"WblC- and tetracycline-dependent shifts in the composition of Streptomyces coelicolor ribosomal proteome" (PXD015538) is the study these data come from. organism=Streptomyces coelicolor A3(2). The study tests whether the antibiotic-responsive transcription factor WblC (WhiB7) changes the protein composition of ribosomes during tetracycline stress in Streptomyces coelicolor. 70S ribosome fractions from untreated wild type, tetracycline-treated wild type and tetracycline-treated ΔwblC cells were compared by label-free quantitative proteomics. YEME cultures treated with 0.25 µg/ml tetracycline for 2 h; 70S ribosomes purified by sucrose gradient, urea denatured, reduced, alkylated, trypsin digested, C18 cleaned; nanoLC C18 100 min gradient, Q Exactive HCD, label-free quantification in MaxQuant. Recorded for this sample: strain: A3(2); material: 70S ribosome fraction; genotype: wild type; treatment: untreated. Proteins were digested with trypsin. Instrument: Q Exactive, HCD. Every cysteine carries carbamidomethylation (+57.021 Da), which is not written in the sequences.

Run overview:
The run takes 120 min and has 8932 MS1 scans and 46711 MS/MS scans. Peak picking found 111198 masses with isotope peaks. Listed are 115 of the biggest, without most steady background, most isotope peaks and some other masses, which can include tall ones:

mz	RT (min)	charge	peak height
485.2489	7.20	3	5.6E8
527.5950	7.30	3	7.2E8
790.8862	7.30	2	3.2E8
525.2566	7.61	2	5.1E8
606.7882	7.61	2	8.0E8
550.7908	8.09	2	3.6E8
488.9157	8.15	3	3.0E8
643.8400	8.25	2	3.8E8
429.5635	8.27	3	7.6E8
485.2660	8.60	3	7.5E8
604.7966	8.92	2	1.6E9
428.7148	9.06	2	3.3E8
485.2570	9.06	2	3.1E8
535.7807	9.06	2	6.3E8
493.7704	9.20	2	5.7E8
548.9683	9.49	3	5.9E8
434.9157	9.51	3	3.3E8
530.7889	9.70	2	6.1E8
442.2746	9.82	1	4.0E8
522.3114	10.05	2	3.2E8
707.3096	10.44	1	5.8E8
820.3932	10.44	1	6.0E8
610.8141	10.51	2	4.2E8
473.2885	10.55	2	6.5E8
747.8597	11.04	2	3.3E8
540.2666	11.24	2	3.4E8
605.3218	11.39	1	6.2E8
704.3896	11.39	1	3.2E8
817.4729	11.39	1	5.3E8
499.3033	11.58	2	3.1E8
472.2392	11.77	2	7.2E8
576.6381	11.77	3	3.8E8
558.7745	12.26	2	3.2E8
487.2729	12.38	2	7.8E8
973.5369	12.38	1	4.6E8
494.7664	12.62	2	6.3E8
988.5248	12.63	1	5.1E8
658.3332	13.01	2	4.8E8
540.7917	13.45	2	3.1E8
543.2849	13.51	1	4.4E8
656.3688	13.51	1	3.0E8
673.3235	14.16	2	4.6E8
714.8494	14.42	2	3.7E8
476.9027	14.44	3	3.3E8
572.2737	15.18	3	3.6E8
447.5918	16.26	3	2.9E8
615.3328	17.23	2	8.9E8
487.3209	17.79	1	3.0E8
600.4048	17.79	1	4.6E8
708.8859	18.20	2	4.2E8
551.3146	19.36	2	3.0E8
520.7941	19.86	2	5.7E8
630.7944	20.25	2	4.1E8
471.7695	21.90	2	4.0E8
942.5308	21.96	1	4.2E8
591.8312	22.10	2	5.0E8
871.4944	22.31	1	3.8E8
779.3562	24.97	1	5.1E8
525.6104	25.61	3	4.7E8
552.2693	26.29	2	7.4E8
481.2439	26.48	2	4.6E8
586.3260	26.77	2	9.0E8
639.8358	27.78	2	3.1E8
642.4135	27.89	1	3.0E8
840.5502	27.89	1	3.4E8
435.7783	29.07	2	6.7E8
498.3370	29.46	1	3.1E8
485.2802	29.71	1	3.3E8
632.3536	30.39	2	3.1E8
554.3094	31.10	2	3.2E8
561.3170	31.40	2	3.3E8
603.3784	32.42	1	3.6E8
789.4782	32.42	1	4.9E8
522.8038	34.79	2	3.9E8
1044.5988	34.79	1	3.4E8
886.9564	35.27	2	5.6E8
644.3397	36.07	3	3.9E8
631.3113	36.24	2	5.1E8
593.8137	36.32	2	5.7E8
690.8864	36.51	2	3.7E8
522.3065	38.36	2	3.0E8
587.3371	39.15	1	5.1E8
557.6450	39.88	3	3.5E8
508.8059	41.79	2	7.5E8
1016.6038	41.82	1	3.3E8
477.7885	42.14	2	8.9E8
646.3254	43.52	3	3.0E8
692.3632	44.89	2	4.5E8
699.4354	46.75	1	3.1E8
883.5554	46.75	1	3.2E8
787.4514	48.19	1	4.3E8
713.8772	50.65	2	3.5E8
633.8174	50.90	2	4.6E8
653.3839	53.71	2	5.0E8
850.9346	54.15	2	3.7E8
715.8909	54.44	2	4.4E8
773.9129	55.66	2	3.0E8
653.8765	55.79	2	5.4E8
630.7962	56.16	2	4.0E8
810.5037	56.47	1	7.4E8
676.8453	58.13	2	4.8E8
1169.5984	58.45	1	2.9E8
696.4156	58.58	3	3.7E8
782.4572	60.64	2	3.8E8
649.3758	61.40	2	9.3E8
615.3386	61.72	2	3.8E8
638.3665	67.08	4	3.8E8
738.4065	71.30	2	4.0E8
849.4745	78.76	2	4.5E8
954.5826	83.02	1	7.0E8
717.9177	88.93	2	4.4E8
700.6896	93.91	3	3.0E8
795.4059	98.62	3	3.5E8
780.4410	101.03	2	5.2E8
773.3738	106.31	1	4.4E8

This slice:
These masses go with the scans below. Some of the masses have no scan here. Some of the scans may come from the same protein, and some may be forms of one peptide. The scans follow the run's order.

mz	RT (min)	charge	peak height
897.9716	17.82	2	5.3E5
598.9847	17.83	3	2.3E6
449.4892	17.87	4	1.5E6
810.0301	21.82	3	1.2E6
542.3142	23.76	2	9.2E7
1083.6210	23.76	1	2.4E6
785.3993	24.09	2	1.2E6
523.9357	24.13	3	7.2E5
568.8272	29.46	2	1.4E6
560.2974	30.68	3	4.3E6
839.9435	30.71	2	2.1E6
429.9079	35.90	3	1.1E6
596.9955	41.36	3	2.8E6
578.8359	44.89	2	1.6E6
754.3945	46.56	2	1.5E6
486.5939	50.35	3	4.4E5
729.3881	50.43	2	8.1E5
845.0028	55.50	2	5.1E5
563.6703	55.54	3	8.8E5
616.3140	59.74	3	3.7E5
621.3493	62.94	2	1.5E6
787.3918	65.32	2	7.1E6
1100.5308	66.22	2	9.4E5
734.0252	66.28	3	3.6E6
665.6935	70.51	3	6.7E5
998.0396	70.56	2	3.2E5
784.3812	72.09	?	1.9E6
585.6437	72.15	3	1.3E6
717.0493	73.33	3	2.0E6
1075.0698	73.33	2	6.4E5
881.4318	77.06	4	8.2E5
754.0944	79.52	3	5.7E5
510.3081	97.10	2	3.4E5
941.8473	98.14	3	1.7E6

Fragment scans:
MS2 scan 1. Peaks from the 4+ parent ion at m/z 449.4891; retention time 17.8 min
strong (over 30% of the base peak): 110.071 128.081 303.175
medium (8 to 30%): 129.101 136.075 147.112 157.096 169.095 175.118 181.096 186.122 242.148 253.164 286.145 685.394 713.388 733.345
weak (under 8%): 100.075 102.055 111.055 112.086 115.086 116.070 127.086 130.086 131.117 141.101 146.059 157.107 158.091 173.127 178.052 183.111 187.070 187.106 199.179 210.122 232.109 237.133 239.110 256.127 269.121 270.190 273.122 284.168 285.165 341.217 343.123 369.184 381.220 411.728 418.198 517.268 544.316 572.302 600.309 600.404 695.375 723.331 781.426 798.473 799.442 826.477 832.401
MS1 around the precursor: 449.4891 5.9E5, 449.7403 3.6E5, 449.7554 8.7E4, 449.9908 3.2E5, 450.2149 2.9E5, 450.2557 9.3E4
Rank 1: LIRPSASTHVTDVDQR [0.90]
Peak annotations:
imm H: 110.071
imm R-17: 112.086
y1-18: 157.107
y1-17: 158.091
y1: 175.118
a2: 199.179
int PSA: 256.127
y2-18: 285.165
y2-17: 286.145
y2: 303.175
y3: 418.198
y4: 517.268
y6: 733.345
a8: 798.473
b8: 826.477
y7: 832.401

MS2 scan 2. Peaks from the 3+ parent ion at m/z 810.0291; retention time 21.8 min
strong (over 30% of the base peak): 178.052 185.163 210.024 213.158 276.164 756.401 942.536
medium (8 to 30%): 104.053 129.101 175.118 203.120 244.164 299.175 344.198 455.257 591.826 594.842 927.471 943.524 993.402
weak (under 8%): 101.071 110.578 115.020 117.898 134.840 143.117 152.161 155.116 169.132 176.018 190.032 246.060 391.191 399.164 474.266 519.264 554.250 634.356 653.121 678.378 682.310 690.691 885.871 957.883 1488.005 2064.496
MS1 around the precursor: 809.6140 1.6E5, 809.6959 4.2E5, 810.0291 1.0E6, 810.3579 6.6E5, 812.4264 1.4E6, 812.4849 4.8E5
Rank 1: VLMVAGSGNN[Deamidated]QDNSDDKQYDTR [0.30]; else VLMVAGSGN[Deamidated]NQDNSDDKQYDTR [0.25]; else VLMVAGSGNNQDN[Deamidated]SDDKQYDTR [0.15]; else VLMVAGSGNNQDNSDDKQYDTR isolated at M+1 [0.10]; else something else [0.20]
Peak annotations under the best match:
imm Q: 101.071
imm M: 104.053
y1: 175.118
a2: 185.163
b2: 213.158
y2: 276.164
b3: 344.198
y3: 391.191
y4: 554.250
y5: 682.310
y17(2+): 957.883
y18(2+): 993.402

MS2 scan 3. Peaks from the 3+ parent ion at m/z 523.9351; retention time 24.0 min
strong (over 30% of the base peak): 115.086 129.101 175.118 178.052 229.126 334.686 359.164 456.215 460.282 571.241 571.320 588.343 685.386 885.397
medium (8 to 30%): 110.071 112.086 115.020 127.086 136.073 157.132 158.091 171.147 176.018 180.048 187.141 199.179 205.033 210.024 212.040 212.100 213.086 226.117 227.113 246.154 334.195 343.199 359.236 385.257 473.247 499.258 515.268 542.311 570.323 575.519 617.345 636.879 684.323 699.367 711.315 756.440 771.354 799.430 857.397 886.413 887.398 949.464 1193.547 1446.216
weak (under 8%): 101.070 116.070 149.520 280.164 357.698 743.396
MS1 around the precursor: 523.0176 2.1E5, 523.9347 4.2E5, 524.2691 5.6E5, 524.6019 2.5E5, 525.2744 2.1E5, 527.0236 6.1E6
Rank 1: DSRPDLSGGPQTIAR [0.99]
Peak annotations:
imm Q: 101.070
imm R-17: 112.086
y1-17: 158.091
y1: 175.118
int GGP: 212.100
int PD: 213.086
int PQ: 226.117
y2-17: 229.126
y2: 246.154
y6-18(2+): 334.195
y6-17(2+): 334.686
y6(2+): 343.199
b3: 359.164
y3: 359.236
b4: 456.215
y4: 460.282
b5: 571.241
y5: 588.343
b6: 684.323
y6: 685.386
b7: 771.354
y8: 799.430
a9: 857.397
b9: 885.397
b12-18: 1193.547

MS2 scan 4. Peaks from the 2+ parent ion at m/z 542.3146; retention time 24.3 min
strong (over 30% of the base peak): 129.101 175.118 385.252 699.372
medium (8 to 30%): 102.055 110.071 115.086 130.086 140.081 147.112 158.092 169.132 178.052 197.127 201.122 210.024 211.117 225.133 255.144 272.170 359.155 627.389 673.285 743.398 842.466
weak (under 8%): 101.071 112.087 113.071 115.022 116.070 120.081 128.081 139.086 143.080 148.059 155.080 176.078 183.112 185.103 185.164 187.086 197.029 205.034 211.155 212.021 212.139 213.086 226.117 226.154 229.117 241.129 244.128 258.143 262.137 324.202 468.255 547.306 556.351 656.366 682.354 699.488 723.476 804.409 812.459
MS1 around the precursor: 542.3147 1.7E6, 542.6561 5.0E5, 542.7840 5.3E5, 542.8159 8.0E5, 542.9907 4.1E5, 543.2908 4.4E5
Rank 1: [Carbamyl]-VTLLEGRPR [0.90]
Peak annotations:
imm E: 102.055
imm R-17: 112.087
a1: 115.086
b1: 143.080
y1-17: 158.092
y1: 175.118
b2-18: 226.117
b2: 244.128
y2-17: 255.144
y2: 272.170
b7: 812.459

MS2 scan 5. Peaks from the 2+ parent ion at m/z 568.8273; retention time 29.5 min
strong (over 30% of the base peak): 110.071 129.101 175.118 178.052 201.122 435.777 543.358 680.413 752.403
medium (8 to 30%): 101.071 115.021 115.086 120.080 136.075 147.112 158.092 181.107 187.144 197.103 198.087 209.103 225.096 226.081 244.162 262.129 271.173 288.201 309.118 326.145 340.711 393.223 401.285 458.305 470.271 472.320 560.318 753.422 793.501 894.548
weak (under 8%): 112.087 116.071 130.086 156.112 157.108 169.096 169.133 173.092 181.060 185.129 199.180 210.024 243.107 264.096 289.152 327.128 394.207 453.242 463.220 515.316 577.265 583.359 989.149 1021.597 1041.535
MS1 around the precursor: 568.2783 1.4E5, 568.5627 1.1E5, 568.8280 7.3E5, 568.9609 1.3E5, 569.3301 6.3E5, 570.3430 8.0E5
Rank 1: QNTIHAALLR [0.99]
Peak annotations:
a1: 101.071
imm H: 110.071
imm R-17: 112.087
y1-18: 157.108
y1-17: 158.092
y1: 175.118
int HA-28: 181.107
int AL: 185.129
int HA: 209.103
b2-18: 225.096
b2-17: 226.081
b2: 243.107
y2-17: 271.173
y2: 288.201
b3-18: 326.145
b3-17: 327.128
y6(2+): 340.711
int IHAA: 393.223
y3: 401.285
y4: 472.320
y5: 543.358
parent-17(2+): 560.318
b5-17: 577.265
y6: 680.413
y7: 793.501
y8: 894.548

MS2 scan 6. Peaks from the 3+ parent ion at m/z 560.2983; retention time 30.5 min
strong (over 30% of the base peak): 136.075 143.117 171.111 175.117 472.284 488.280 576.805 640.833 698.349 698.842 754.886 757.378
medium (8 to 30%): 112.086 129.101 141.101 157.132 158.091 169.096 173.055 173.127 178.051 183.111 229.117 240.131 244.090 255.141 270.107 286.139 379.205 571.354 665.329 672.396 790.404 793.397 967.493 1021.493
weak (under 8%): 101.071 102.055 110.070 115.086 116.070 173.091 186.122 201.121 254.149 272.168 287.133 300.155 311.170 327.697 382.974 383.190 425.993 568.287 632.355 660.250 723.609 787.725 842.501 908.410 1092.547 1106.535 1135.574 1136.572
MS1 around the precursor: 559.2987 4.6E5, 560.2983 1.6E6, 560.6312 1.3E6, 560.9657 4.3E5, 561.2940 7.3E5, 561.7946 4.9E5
Rank 1: VALDGAPAARPGDLAER [0.99]
Peak annotations:
imm E: 102.055
imm R-17: 112.086
int AP-28: 141.101
a2: 143.117
y1-17: 158.091
int AP: 169.096
b2: 171.111
int DG: 173.055
y1: 175.117
int LD-28: 201.121
int LD: 229.117
int APA: 240.131
int DGA: 244.090
int PGD: 270.107
int LDG: 286.139
y2-17: 287.133
int ALD: 300.155
int APAA: 311.170
int PGDL: 383.190
y4: 488.280
y11-17(2+): 568.287
y11(2+): 576.805
y13(2+): 640.833
y14(2+): 698.349
y15(2+): 754.886
y7: 757.378
y16(2+): 790.404
y9-17: 967.493
y11-17: 1135.574
y11-17 iso1: 1136.572

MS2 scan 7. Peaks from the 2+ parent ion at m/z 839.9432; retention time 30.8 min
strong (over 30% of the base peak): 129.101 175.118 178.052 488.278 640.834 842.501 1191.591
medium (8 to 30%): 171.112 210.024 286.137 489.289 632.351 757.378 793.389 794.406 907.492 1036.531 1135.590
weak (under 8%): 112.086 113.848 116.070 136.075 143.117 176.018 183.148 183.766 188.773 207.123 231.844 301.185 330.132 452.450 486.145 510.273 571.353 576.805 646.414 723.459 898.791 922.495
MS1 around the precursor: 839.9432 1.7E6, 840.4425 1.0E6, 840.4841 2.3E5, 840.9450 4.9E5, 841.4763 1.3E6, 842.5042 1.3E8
Same neutral mass as scan 6, at another charge and at about the same time. Shared peaks include that scan's b2, y1, y4, y7, y11(2+) and y13(2+).
Rank 1: VALDGAPAARPGDLAER [0.90]
Peak annotations:
imm R-17: 112.086
a2: 143.117
b2: 171.112
y1: 175.118
int LDG: 286.137
y4: 488.278
y11(2+): 576.805
y13(2+): 640.834
y7: 757.378
b10: 922.495

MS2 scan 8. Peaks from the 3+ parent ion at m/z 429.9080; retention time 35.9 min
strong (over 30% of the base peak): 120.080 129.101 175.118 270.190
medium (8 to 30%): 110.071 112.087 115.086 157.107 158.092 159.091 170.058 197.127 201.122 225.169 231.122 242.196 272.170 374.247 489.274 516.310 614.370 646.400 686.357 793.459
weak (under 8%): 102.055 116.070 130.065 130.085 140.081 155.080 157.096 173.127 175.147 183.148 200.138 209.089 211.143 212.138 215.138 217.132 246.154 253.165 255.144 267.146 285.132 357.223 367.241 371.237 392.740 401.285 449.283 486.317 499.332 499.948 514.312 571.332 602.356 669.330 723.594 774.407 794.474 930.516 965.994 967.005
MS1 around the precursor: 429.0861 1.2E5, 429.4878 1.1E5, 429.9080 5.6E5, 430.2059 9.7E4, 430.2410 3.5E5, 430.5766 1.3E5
Rank 1: RLPFGDIDKAR [0.99]
Peak annotations:
imm R-17: 112.087
imm F: 120.080
y1-18: 157.107
y1-17: 158.092
y1: 175.118
a2: 242.196
y2: 246.154
b2-17: 253.165
b2: 270.190
y3-17: 357.223
b3: 367.241
y3: 374.247
a4: 486.317
y4: 489.274
b4: 514.312
b5: 571.332
y5: 602.356
b6-17: 669.330
b6: 686.357
y7: 774.407

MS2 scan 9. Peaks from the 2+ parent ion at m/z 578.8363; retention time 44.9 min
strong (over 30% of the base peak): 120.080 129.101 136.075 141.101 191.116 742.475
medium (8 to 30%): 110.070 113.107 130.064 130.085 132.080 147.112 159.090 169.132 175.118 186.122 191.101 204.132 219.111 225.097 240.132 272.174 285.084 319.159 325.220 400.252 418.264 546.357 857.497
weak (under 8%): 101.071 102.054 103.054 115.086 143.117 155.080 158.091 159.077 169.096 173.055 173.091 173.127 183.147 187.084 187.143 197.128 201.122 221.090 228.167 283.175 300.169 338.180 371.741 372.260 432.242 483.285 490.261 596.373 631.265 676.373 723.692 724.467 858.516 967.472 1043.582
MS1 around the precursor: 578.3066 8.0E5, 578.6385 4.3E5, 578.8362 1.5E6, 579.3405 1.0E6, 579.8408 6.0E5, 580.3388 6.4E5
Rank 1: IWDPVKGTIK [0.95]
Peak annotations:
y1-18: 129.101
y1-17: 130.085
y1: 147.112
imm W: 159.090
a2: 272.174
b2: 300.169
int PVK: 325.220
y7(2+): 371.741
y4-18: 400.252
y4: 418.264
int PVKGT: 483.285
y5: 546.357
int PVKGTI: 596.373
y7-18: 724.467
y7: 742.475
y8: 857.497
y9: 1043.582

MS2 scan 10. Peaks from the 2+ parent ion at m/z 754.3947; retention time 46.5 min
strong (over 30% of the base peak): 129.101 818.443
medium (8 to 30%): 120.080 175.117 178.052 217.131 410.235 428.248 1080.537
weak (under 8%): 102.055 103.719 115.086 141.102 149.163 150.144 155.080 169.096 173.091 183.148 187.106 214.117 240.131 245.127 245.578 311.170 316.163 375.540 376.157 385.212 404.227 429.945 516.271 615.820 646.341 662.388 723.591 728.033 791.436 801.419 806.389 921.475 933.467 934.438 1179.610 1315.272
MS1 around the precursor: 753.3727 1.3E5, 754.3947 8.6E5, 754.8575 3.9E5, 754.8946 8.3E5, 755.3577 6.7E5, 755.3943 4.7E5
Rank 1: AEKVFDPATGAFVR [0.90]
Peak annotations:
imm E: 102.055
imm F: 120.080
int PA-28: 141.102
int PA: 169.096
a2: 173.091
y1: 175.117
b3-18: 311.170
y3-17: 404.227
b4-18: 410.235
b4: 428.248
y8-17: 801.419
y8: 818.443
y9: 933.467
y10: 1080.537
y11: 1179.610

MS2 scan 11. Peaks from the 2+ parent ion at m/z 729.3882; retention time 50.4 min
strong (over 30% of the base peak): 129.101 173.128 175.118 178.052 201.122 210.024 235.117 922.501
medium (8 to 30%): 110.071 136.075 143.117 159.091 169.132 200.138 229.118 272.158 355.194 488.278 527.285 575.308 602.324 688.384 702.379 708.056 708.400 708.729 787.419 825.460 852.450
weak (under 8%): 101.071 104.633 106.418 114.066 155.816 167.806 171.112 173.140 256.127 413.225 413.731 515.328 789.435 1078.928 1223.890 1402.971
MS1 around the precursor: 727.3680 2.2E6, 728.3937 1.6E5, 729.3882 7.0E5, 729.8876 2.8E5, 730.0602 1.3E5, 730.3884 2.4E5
Rank 1: SLATYPHLSLAER [0.99]
Peak annotations:
imm H: 110.071
imm Y: 136.075
a2: 173.128
y1: 175.118
b2: 201.122
int PH: 235.117
b3: 272.158
b4-18: 355.194
y7(2+): 413.225
y4: 488.278
y5: 575.308
y6: 688.384
y7: 825.460
y8: 922.501

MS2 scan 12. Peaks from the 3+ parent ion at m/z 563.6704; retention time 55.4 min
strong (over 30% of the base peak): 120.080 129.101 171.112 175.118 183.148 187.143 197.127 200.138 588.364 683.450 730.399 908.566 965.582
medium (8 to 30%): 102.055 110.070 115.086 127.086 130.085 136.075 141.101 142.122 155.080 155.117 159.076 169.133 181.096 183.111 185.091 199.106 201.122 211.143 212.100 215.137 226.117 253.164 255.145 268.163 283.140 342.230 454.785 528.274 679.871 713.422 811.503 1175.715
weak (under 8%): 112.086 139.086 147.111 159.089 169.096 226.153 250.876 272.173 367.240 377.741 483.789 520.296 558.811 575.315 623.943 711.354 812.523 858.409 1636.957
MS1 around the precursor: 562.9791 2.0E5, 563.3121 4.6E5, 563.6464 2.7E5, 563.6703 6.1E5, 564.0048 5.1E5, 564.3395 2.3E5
Rank 1: LTTPTPIGPGAPIRIGK [0.90]
Peak annotations:
imm R-17: 112.086
y1-18: 129.101
y1-17: 130.085
y1: 147.111
a2: 187.143
b2-18: 197.127
int GPG: 212.100
b2: 215.137
int PGA: 226.117
int PIG: 268.163
int GPGA: 283.140
y6(2+): 342.230
int PIR: 367.240
y7(2+): 377.741
y9(2+): 454.785
y12(2+): 588.364
y6: 683.450
y8: 811.503
y9: 908.566
y10: 965.582
y12: 1175.715

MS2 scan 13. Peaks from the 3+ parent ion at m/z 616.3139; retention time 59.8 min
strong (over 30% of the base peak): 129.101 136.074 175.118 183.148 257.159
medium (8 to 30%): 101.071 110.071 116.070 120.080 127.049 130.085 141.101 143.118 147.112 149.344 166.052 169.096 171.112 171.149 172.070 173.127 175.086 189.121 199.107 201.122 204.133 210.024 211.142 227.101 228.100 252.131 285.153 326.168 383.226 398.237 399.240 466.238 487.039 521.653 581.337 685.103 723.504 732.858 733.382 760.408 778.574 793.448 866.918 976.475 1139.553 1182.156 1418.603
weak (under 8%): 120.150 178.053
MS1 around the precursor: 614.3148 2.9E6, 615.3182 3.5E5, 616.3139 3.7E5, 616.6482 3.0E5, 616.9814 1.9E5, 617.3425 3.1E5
Rank 1: PIATPEVYNEMLDRAK [0.90]
Peak annotations:
y1-18: 129.101
y1-17: 130.085
imm Y: 136.074
y1: 147.112
a2: 183.148
y2-17: 201.122
b2: 211.142
int PEV: 326.168
b4: 383.226
y12(2+): 732.858
y15-17(2+): 866.918
y8: 976.475
y9: 1139.553

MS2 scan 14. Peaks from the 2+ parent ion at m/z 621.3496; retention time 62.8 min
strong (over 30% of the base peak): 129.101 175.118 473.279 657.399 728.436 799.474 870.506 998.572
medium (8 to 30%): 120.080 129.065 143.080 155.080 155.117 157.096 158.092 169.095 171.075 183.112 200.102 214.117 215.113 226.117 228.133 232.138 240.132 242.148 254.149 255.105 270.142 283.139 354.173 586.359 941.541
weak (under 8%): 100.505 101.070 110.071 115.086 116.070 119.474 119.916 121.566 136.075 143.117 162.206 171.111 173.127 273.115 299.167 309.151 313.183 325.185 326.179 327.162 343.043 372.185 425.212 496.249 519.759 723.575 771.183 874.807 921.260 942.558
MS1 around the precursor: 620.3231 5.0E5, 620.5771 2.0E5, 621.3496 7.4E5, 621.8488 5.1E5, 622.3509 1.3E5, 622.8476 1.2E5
Rank 1: SGVGAAAAALGALGR [0.99]
Peak annotations:
int GA-28: 101.070
int AA-28: 115.086
int GA: 129.065
int GV-28: 129.101
int AA: 143.080
int LG-28: 143.117
int GV: 157.096
y1-17: 158.092
int LG: 171.111
y1: 175.118
int GAA: 200.102
int GVG: 214.117
y2-17: 215.113
b3-18: 226.117
int VGA: 228.133
y2: 232.138
int ALG: 242.148
b4-18: 283.139
int VGAA: 299.167
int AALG: 313.183
b5-18: 354.173
b5: 372.185
b6-18: 425.212
y5: 473.279
b7-18: 496.249
y6: 586.359
y7: 657.399
y8: 728.436
y9: 799.474
y10: 870.506
y11: 941.541
y12: 998.572

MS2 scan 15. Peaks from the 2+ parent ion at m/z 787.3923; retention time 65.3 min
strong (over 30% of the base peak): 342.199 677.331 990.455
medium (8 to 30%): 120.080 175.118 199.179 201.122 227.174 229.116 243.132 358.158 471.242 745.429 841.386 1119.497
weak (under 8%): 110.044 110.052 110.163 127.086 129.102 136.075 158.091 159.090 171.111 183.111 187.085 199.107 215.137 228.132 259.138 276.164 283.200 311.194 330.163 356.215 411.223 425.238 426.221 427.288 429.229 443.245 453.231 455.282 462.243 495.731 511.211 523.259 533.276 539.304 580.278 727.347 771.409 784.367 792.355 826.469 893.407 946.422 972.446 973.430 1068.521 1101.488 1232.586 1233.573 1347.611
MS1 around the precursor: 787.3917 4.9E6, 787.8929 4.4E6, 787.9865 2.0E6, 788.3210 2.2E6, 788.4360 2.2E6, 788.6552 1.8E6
Rank 1: LLDLEPTDGSAWTR [0.99]
Peak annotations:
y1-17: 158.091
imm W: 159.090
int PT-28: 171.111
y1: 175.118
int PT: 199.107
a2: 199.179
int LD-28: 201.122
int LE-28: 215.137
b2: 227.174
int LD: 229.116
int LE: 243.132
y2-17: 259.138
y2: 276.164
b3: 342.199
int DLE: 358.158
a4: 427.288
b4: 455.282
y3: 462.243
int LDLE: 471.242
y9(2+): 495.731
y4: 533.276
y6: 677.331
y7: 792.355
y8: 893.407
y9-18: 972.446
y9-17: 973.430
y9: 990.455
y10-18: 1101.488
y10: 1119.497
y11: 1232.586
y12: 1347.611

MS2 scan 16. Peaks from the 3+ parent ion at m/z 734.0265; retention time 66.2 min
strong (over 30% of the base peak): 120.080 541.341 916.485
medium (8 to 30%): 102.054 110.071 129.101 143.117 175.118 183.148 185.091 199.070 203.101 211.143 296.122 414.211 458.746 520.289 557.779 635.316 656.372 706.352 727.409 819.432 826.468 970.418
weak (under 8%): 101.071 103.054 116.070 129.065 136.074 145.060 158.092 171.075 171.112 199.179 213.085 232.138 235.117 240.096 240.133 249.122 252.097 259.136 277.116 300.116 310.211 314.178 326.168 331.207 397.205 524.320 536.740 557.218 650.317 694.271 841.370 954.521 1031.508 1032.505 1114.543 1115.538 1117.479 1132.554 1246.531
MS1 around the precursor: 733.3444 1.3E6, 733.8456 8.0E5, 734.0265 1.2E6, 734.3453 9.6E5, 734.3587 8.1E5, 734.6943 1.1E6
Rank 1: LYHPDTNEFEQVADPLVGR [0.99]
Peak annotations:
imm Q: 101.071
imm E: 102.054
imm H: 110.071
imm F: 120.080
imm Y: 136.074
int VA-28: 143.117
y1-17: 158.092
int VA: 171.112
y1: 175.118
int PL-28: 183.148
int PD-28: 185.091
int PL: 211.143
int PD: 213.085
y2: 232.138
int HP: 235.117
int EF-28: 249.122
int EF: 277.116
int PLV: 310.211
y3-17: 314.178
int DPL: 326.168
y3: 331.207
int ADPL: 397.205
b3: 414.211
y5-17: 524.320
y5: 541.341
int PDTNE: 557.218
y6: 656.372
y7: 727.409
y8: 826.468
b7: 841.370
y9: 954.521
b8: 970.418
b9: 1117.479
b10: 1246.531

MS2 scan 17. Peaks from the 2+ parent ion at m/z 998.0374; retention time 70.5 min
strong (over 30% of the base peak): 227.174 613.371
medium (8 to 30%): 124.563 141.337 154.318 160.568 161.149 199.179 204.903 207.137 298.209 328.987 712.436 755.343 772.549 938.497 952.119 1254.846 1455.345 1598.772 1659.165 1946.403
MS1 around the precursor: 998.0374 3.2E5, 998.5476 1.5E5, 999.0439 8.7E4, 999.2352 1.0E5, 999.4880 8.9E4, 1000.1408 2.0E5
Rank 1: ILAVDEDGLDLEVPGVKGR [0.90]
Peak annotations:
a2: 199.179
b2: 227.174
b3: 298.209
y6: 613.371
y7: 712.436
y15: 1598.772

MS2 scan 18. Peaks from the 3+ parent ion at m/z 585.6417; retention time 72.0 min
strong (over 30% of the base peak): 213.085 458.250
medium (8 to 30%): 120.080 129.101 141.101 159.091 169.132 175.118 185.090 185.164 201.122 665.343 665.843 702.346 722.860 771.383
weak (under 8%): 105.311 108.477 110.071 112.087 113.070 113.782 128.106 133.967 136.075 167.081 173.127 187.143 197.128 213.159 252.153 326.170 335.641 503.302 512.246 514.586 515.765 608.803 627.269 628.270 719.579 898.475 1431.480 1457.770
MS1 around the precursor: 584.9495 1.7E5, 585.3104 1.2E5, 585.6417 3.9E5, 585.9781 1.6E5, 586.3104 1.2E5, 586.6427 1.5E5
Rank 1: VLPDLWDPVTDRATR isolated at M+1 [0.99]
Peak annotations:
imm R-17: 112.087
imm W: 159.091
int PV-28: 169.132
int VT-28: 173.127
y1: 175.118
int PD-28: 185.090
a2: 185.164
int PV: 197.128
int VT: 201.122
int PD: 213.085
b2: 213.159
y4(2+): 252.153
int LPD: 326.170
y8(2+): 458.250
y4: 503.302
int PDLW: 512.246
y9(2+): 515.765
y10(2+): 608.803
int PDLWD: 627.269
int PDLWD iso1: 628.270
y11(2+): 665.343
y11(2+) iso1: 665.843
y6-17: 702.346
y12(2+): 722.860
y13(2+): 771.383
y8-17: 898.475

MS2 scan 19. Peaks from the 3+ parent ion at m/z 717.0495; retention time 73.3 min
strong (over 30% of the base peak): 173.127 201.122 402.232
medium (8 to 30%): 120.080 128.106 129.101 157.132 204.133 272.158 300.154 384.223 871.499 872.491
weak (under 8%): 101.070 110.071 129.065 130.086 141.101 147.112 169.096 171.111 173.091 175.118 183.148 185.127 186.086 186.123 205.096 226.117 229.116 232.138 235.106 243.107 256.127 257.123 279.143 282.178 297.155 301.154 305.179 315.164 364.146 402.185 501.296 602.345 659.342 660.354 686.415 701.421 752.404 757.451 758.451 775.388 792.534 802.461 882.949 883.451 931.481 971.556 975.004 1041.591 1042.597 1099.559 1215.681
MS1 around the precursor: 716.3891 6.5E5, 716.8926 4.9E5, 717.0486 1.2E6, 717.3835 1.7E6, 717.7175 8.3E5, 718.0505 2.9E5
Rank 1: SIALDFTADGDKLTVTVPTGK [0.99]
Peak annotations:
imm F: 120.080
y1-18: 129.101
y1-17: 130.086
y1: 147.112
int IA-28: 157.132
int TA: 173.091
a2: 173.127
int IA: 185.127
y2-18: 186.123
b2: 201.122
y2: 204.133
int LD: 229.116
int PTG: 256.127
b3: 272.158
int ALD: 300.154
y3: 305.179
int DFT: 364.146
y4-18: 384.223
y4: 402.232
y5: 501.296
y6: 602.345
y7: 701.421
y8: 802.461
y17(2+): 882.949
y17(2+) iso1: 883.451
y19(2+): 975.004
y12: 1215.681

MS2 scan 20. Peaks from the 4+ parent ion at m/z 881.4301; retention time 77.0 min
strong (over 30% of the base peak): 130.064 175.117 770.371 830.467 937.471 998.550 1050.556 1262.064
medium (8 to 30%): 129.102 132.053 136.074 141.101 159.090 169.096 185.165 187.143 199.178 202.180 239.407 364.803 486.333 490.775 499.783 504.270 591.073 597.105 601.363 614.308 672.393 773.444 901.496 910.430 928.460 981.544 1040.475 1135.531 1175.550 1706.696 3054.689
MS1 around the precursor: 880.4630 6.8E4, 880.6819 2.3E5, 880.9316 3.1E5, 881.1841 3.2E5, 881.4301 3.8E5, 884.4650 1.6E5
Rank 1: RTPGTEQWTLPAFERYDQETDPAGTADVLVR isolated at M+3 [0.75]; else RTPGTEQWTLPAFERYDQ[Deamidated]ETDPAGTADVLVR isolated at M+2 [0.10]; else something else [0.15]
Peak annotations under the best match:
imm Y: 136.074
int PA-28: 141.101
imm W: 159.090
int PA: 169.096
y1: 175.117
y4: 486.333
y10-18(2+): 490.775
y10(2+): 499.783
y5: 601.363
y6: 672.393
b7: 770.371
y7: 773.444
y8: 830.467
y9: 901.496
y10-17: 981.544
y10: 998.550
b9-17: 1040.475
y21(2+): 1175.550

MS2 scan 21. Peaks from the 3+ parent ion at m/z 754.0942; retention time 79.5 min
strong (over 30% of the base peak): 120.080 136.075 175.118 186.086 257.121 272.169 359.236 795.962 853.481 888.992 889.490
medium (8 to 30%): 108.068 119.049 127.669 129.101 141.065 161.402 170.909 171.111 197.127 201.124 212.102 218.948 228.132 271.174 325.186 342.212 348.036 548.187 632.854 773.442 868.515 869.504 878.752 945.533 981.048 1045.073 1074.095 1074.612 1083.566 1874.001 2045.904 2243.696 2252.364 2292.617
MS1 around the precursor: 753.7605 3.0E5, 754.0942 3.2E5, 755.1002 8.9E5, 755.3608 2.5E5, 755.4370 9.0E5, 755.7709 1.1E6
Rank 1: IGGAALAPVQERLDVPVVDLAR isolated at M+1 [0.90]
Peak annotations:
b2: 171.111
y1: 175.118
int GGA: 186.086
b3: 228.132
int GGAA: 257.121
int PVQ: 325.186
y3-17: 342.212
y3: 359.236
y15(2+): 853.481
y8: 868.515
y16(2+): 888.992
y16(2+) iso1: 889.490
y17(2+): 945.533
y18(2+): 981.048
y20(2+): 1045.073

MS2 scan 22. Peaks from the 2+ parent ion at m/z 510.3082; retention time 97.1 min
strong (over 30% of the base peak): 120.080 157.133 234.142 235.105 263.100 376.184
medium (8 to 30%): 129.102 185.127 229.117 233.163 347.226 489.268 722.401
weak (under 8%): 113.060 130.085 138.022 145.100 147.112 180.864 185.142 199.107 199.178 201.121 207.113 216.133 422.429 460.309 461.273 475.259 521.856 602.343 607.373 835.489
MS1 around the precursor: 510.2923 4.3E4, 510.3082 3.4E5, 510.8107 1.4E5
Rank 1: ALLDFLLSK [0.99]
Peak annotations:
imm F: 120.080
y1-18: 129.102
y1-17: 130.085
y1: 147.112
a2: 157.133
b2: 185.127
int LS: 201.121
y2-18: 216.133
int LD: 229.117
y2: 234.142
int DF-28: 235.105
int DF: 263.100
y3: 347.226
int LDF: 376.184
y4: 460.309
int FLLS: 461.273
int LLDF: 489.268
y5: 607.373
y6: 722.401
y7: 835.489

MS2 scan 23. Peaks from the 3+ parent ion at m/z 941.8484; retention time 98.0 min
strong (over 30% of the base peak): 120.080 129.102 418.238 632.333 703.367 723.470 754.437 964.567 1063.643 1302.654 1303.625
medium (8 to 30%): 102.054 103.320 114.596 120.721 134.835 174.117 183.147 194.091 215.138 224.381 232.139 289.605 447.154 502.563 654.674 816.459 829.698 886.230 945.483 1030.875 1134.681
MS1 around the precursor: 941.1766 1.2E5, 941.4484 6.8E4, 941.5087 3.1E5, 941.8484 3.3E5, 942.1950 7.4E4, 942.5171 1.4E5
Rank 1: LRELLEPLVASQGLDLEEIAVDSVGR isolated at M+2 [0.90]
Peak annotations:
imm E: 102.054
y2: 232.139
y4: 418.238
y6: 632.333
y7: 703.367
b6: 754.437
y8: 816.459
y9: 945.483
b8: 964.567
b9: 1063.643
b10: 1134.681
y12: 1302.654

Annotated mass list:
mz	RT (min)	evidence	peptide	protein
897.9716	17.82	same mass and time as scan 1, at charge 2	LIRPSASTHVTDVDQR	Secreted protein (Q9RDB4)
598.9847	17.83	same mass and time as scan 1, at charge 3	LIRPSASTHVTDVDQR	Secreted protein (Q9RDB4)
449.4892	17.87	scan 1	LIRPSASTHVTDVDQR	Secreted protein (Q9RDB4)
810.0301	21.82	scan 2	VLMVAGSGNN[Deamidated]QDNSDDKQYDTR (only a guess)	Secreted protein (Q9RDB4), if the peptide is right
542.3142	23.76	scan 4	[Carbamyl]-VTLLEGRPR	Phytoene dehydrogenase (Q9X7V7)
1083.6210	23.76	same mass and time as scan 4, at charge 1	[Carbamyl]-VTLLEGRPR	Phytoene dehydrogenase (Q9X7V7)
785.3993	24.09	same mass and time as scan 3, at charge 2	DSRPDLSGGPQTIAR	Secreted protein (Q9RDB4)
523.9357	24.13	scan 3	DSRPDLSGGPQTIAR	Secreted protein (Q9RDB4)
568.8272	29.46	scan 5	QNTIHAALLR	Secreted protein (Q9RDB4)
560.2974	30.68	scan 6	VALDGAPAARPGDLAER	Uridine kinase (Q93JI7)
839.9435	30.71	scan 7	VALDGAPAARPGDLAER	Uridine kinase (Q93JI7)
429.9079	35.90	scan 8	RLPFGDIDKAR	rimP
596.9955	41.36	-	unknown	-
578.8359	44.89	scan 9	IWDPVKGTIK	Secreted protein (Q9RDB4)
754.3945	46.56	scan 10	AEKVFDPATGAFVR	Secreted protein (Q9RDB4)
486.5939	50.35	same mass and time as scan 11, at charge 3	SLATYPHLSLAER	Phytoene dehydrogenase (Q9X7V7)
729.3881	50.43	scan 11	SLATYPHLSLAER	Phytoene dehydrogenase (Q9X7V7)
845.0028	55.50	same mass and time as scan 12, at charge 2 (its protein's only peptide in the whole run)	LTTPTPIGPGAPIRIGK	Secreted protein (Q9XA20) (rests on one peptide)
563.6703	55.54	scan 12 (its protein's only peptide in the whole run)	LTTPTPIGPGAPIRIGK	Secreted protein (Q9XA20) (rests on one peptide)
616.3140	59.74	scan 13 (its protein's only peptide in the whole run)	PIATPEVYNEMLDRAK	fba (rests on one peptide)
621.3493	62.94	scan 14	SGVGAAAAALGALGR	Phytoene dehydrogenase (Q9X7V7)
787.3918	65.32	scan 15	LLDLEPTDGSAWTR	Uridine kinase (Q93JI7)
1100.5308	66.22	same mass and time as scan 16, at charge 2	LYHPDTNEFEQVADPLVGR	Secreted protein (Q9RDB4)
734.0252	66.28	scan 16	LYHPDTNEFEQVADPLVGR	Secreted protein (Q9RDB4)
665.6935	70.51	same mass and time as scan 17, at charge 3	ILAVDEDGLDLEVPGVKGR	rimP
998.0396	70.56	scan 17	ILAVDEDGLDLEVPGVKGR	rimP
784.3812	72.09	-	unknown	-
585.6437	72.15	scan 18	VLPDLWDPVTDRATR isolated at M+1	Uridine kinase (Q93JI7)
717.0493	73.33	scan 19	SIALDFTADGDKLTVTVPTGK	Secreted protein (Q9RDB4)
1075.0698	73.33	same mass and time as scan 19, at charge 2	SIALDFTADGDKLTVTVPTGK	Secreted protein (Q9RDB4)
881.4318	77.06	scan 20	RTPGTEQWTLPAFERYDQETDPAGTADVLVR isolated at M+3 (uncertain)	Uridine kinase (Q93JI7)
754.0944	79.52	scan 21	IGGAALAPVQERLDVPVVDLAR isolated at M+1	Phytoene dehydrogenase (Q9X7V7)
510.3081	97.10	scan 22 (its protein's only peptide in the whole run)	ALLDFLLSK	Solute binding lipoprotein (O86753) (rests on one peptide)
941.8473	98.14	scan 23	LRELLEPLVASQGLDLEEIAVDSVGR isolated at M+2	rimP

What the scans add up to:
- Scans 1, 3, 5, 9, 10, 16 and 19: 7 peptides of Secreted protein (SCO2837, Q9RDB4). These scans cover residues 67-76, 102-111, 194-207, 481-499, 548-562 and 581-617 of its 645 residues. Scan 2 may belong here too.
- Scans 4, 11, 14 and 21: 4 peptides of Phytoene dehydrogenase (SCO6762, Q9X7V7). These scans cover residues 48-56, 92-113, 136-148 and 451-465 of its 478 residues.
- Scans 6, 7, 15, 18 and 20: 4 peptides of Uridine kinase (SCO1975, Q93JI7). These scans cover residues 19-49, 113-127 and 169-199 of its 210 residues.
- Scans 8, 17 and 23: 3 peptides of Ribosome maturation factor RimP (rimP, Q9KYR2). These scans cover residues 9-34, 116-134 and 140-150 of its 177 residues.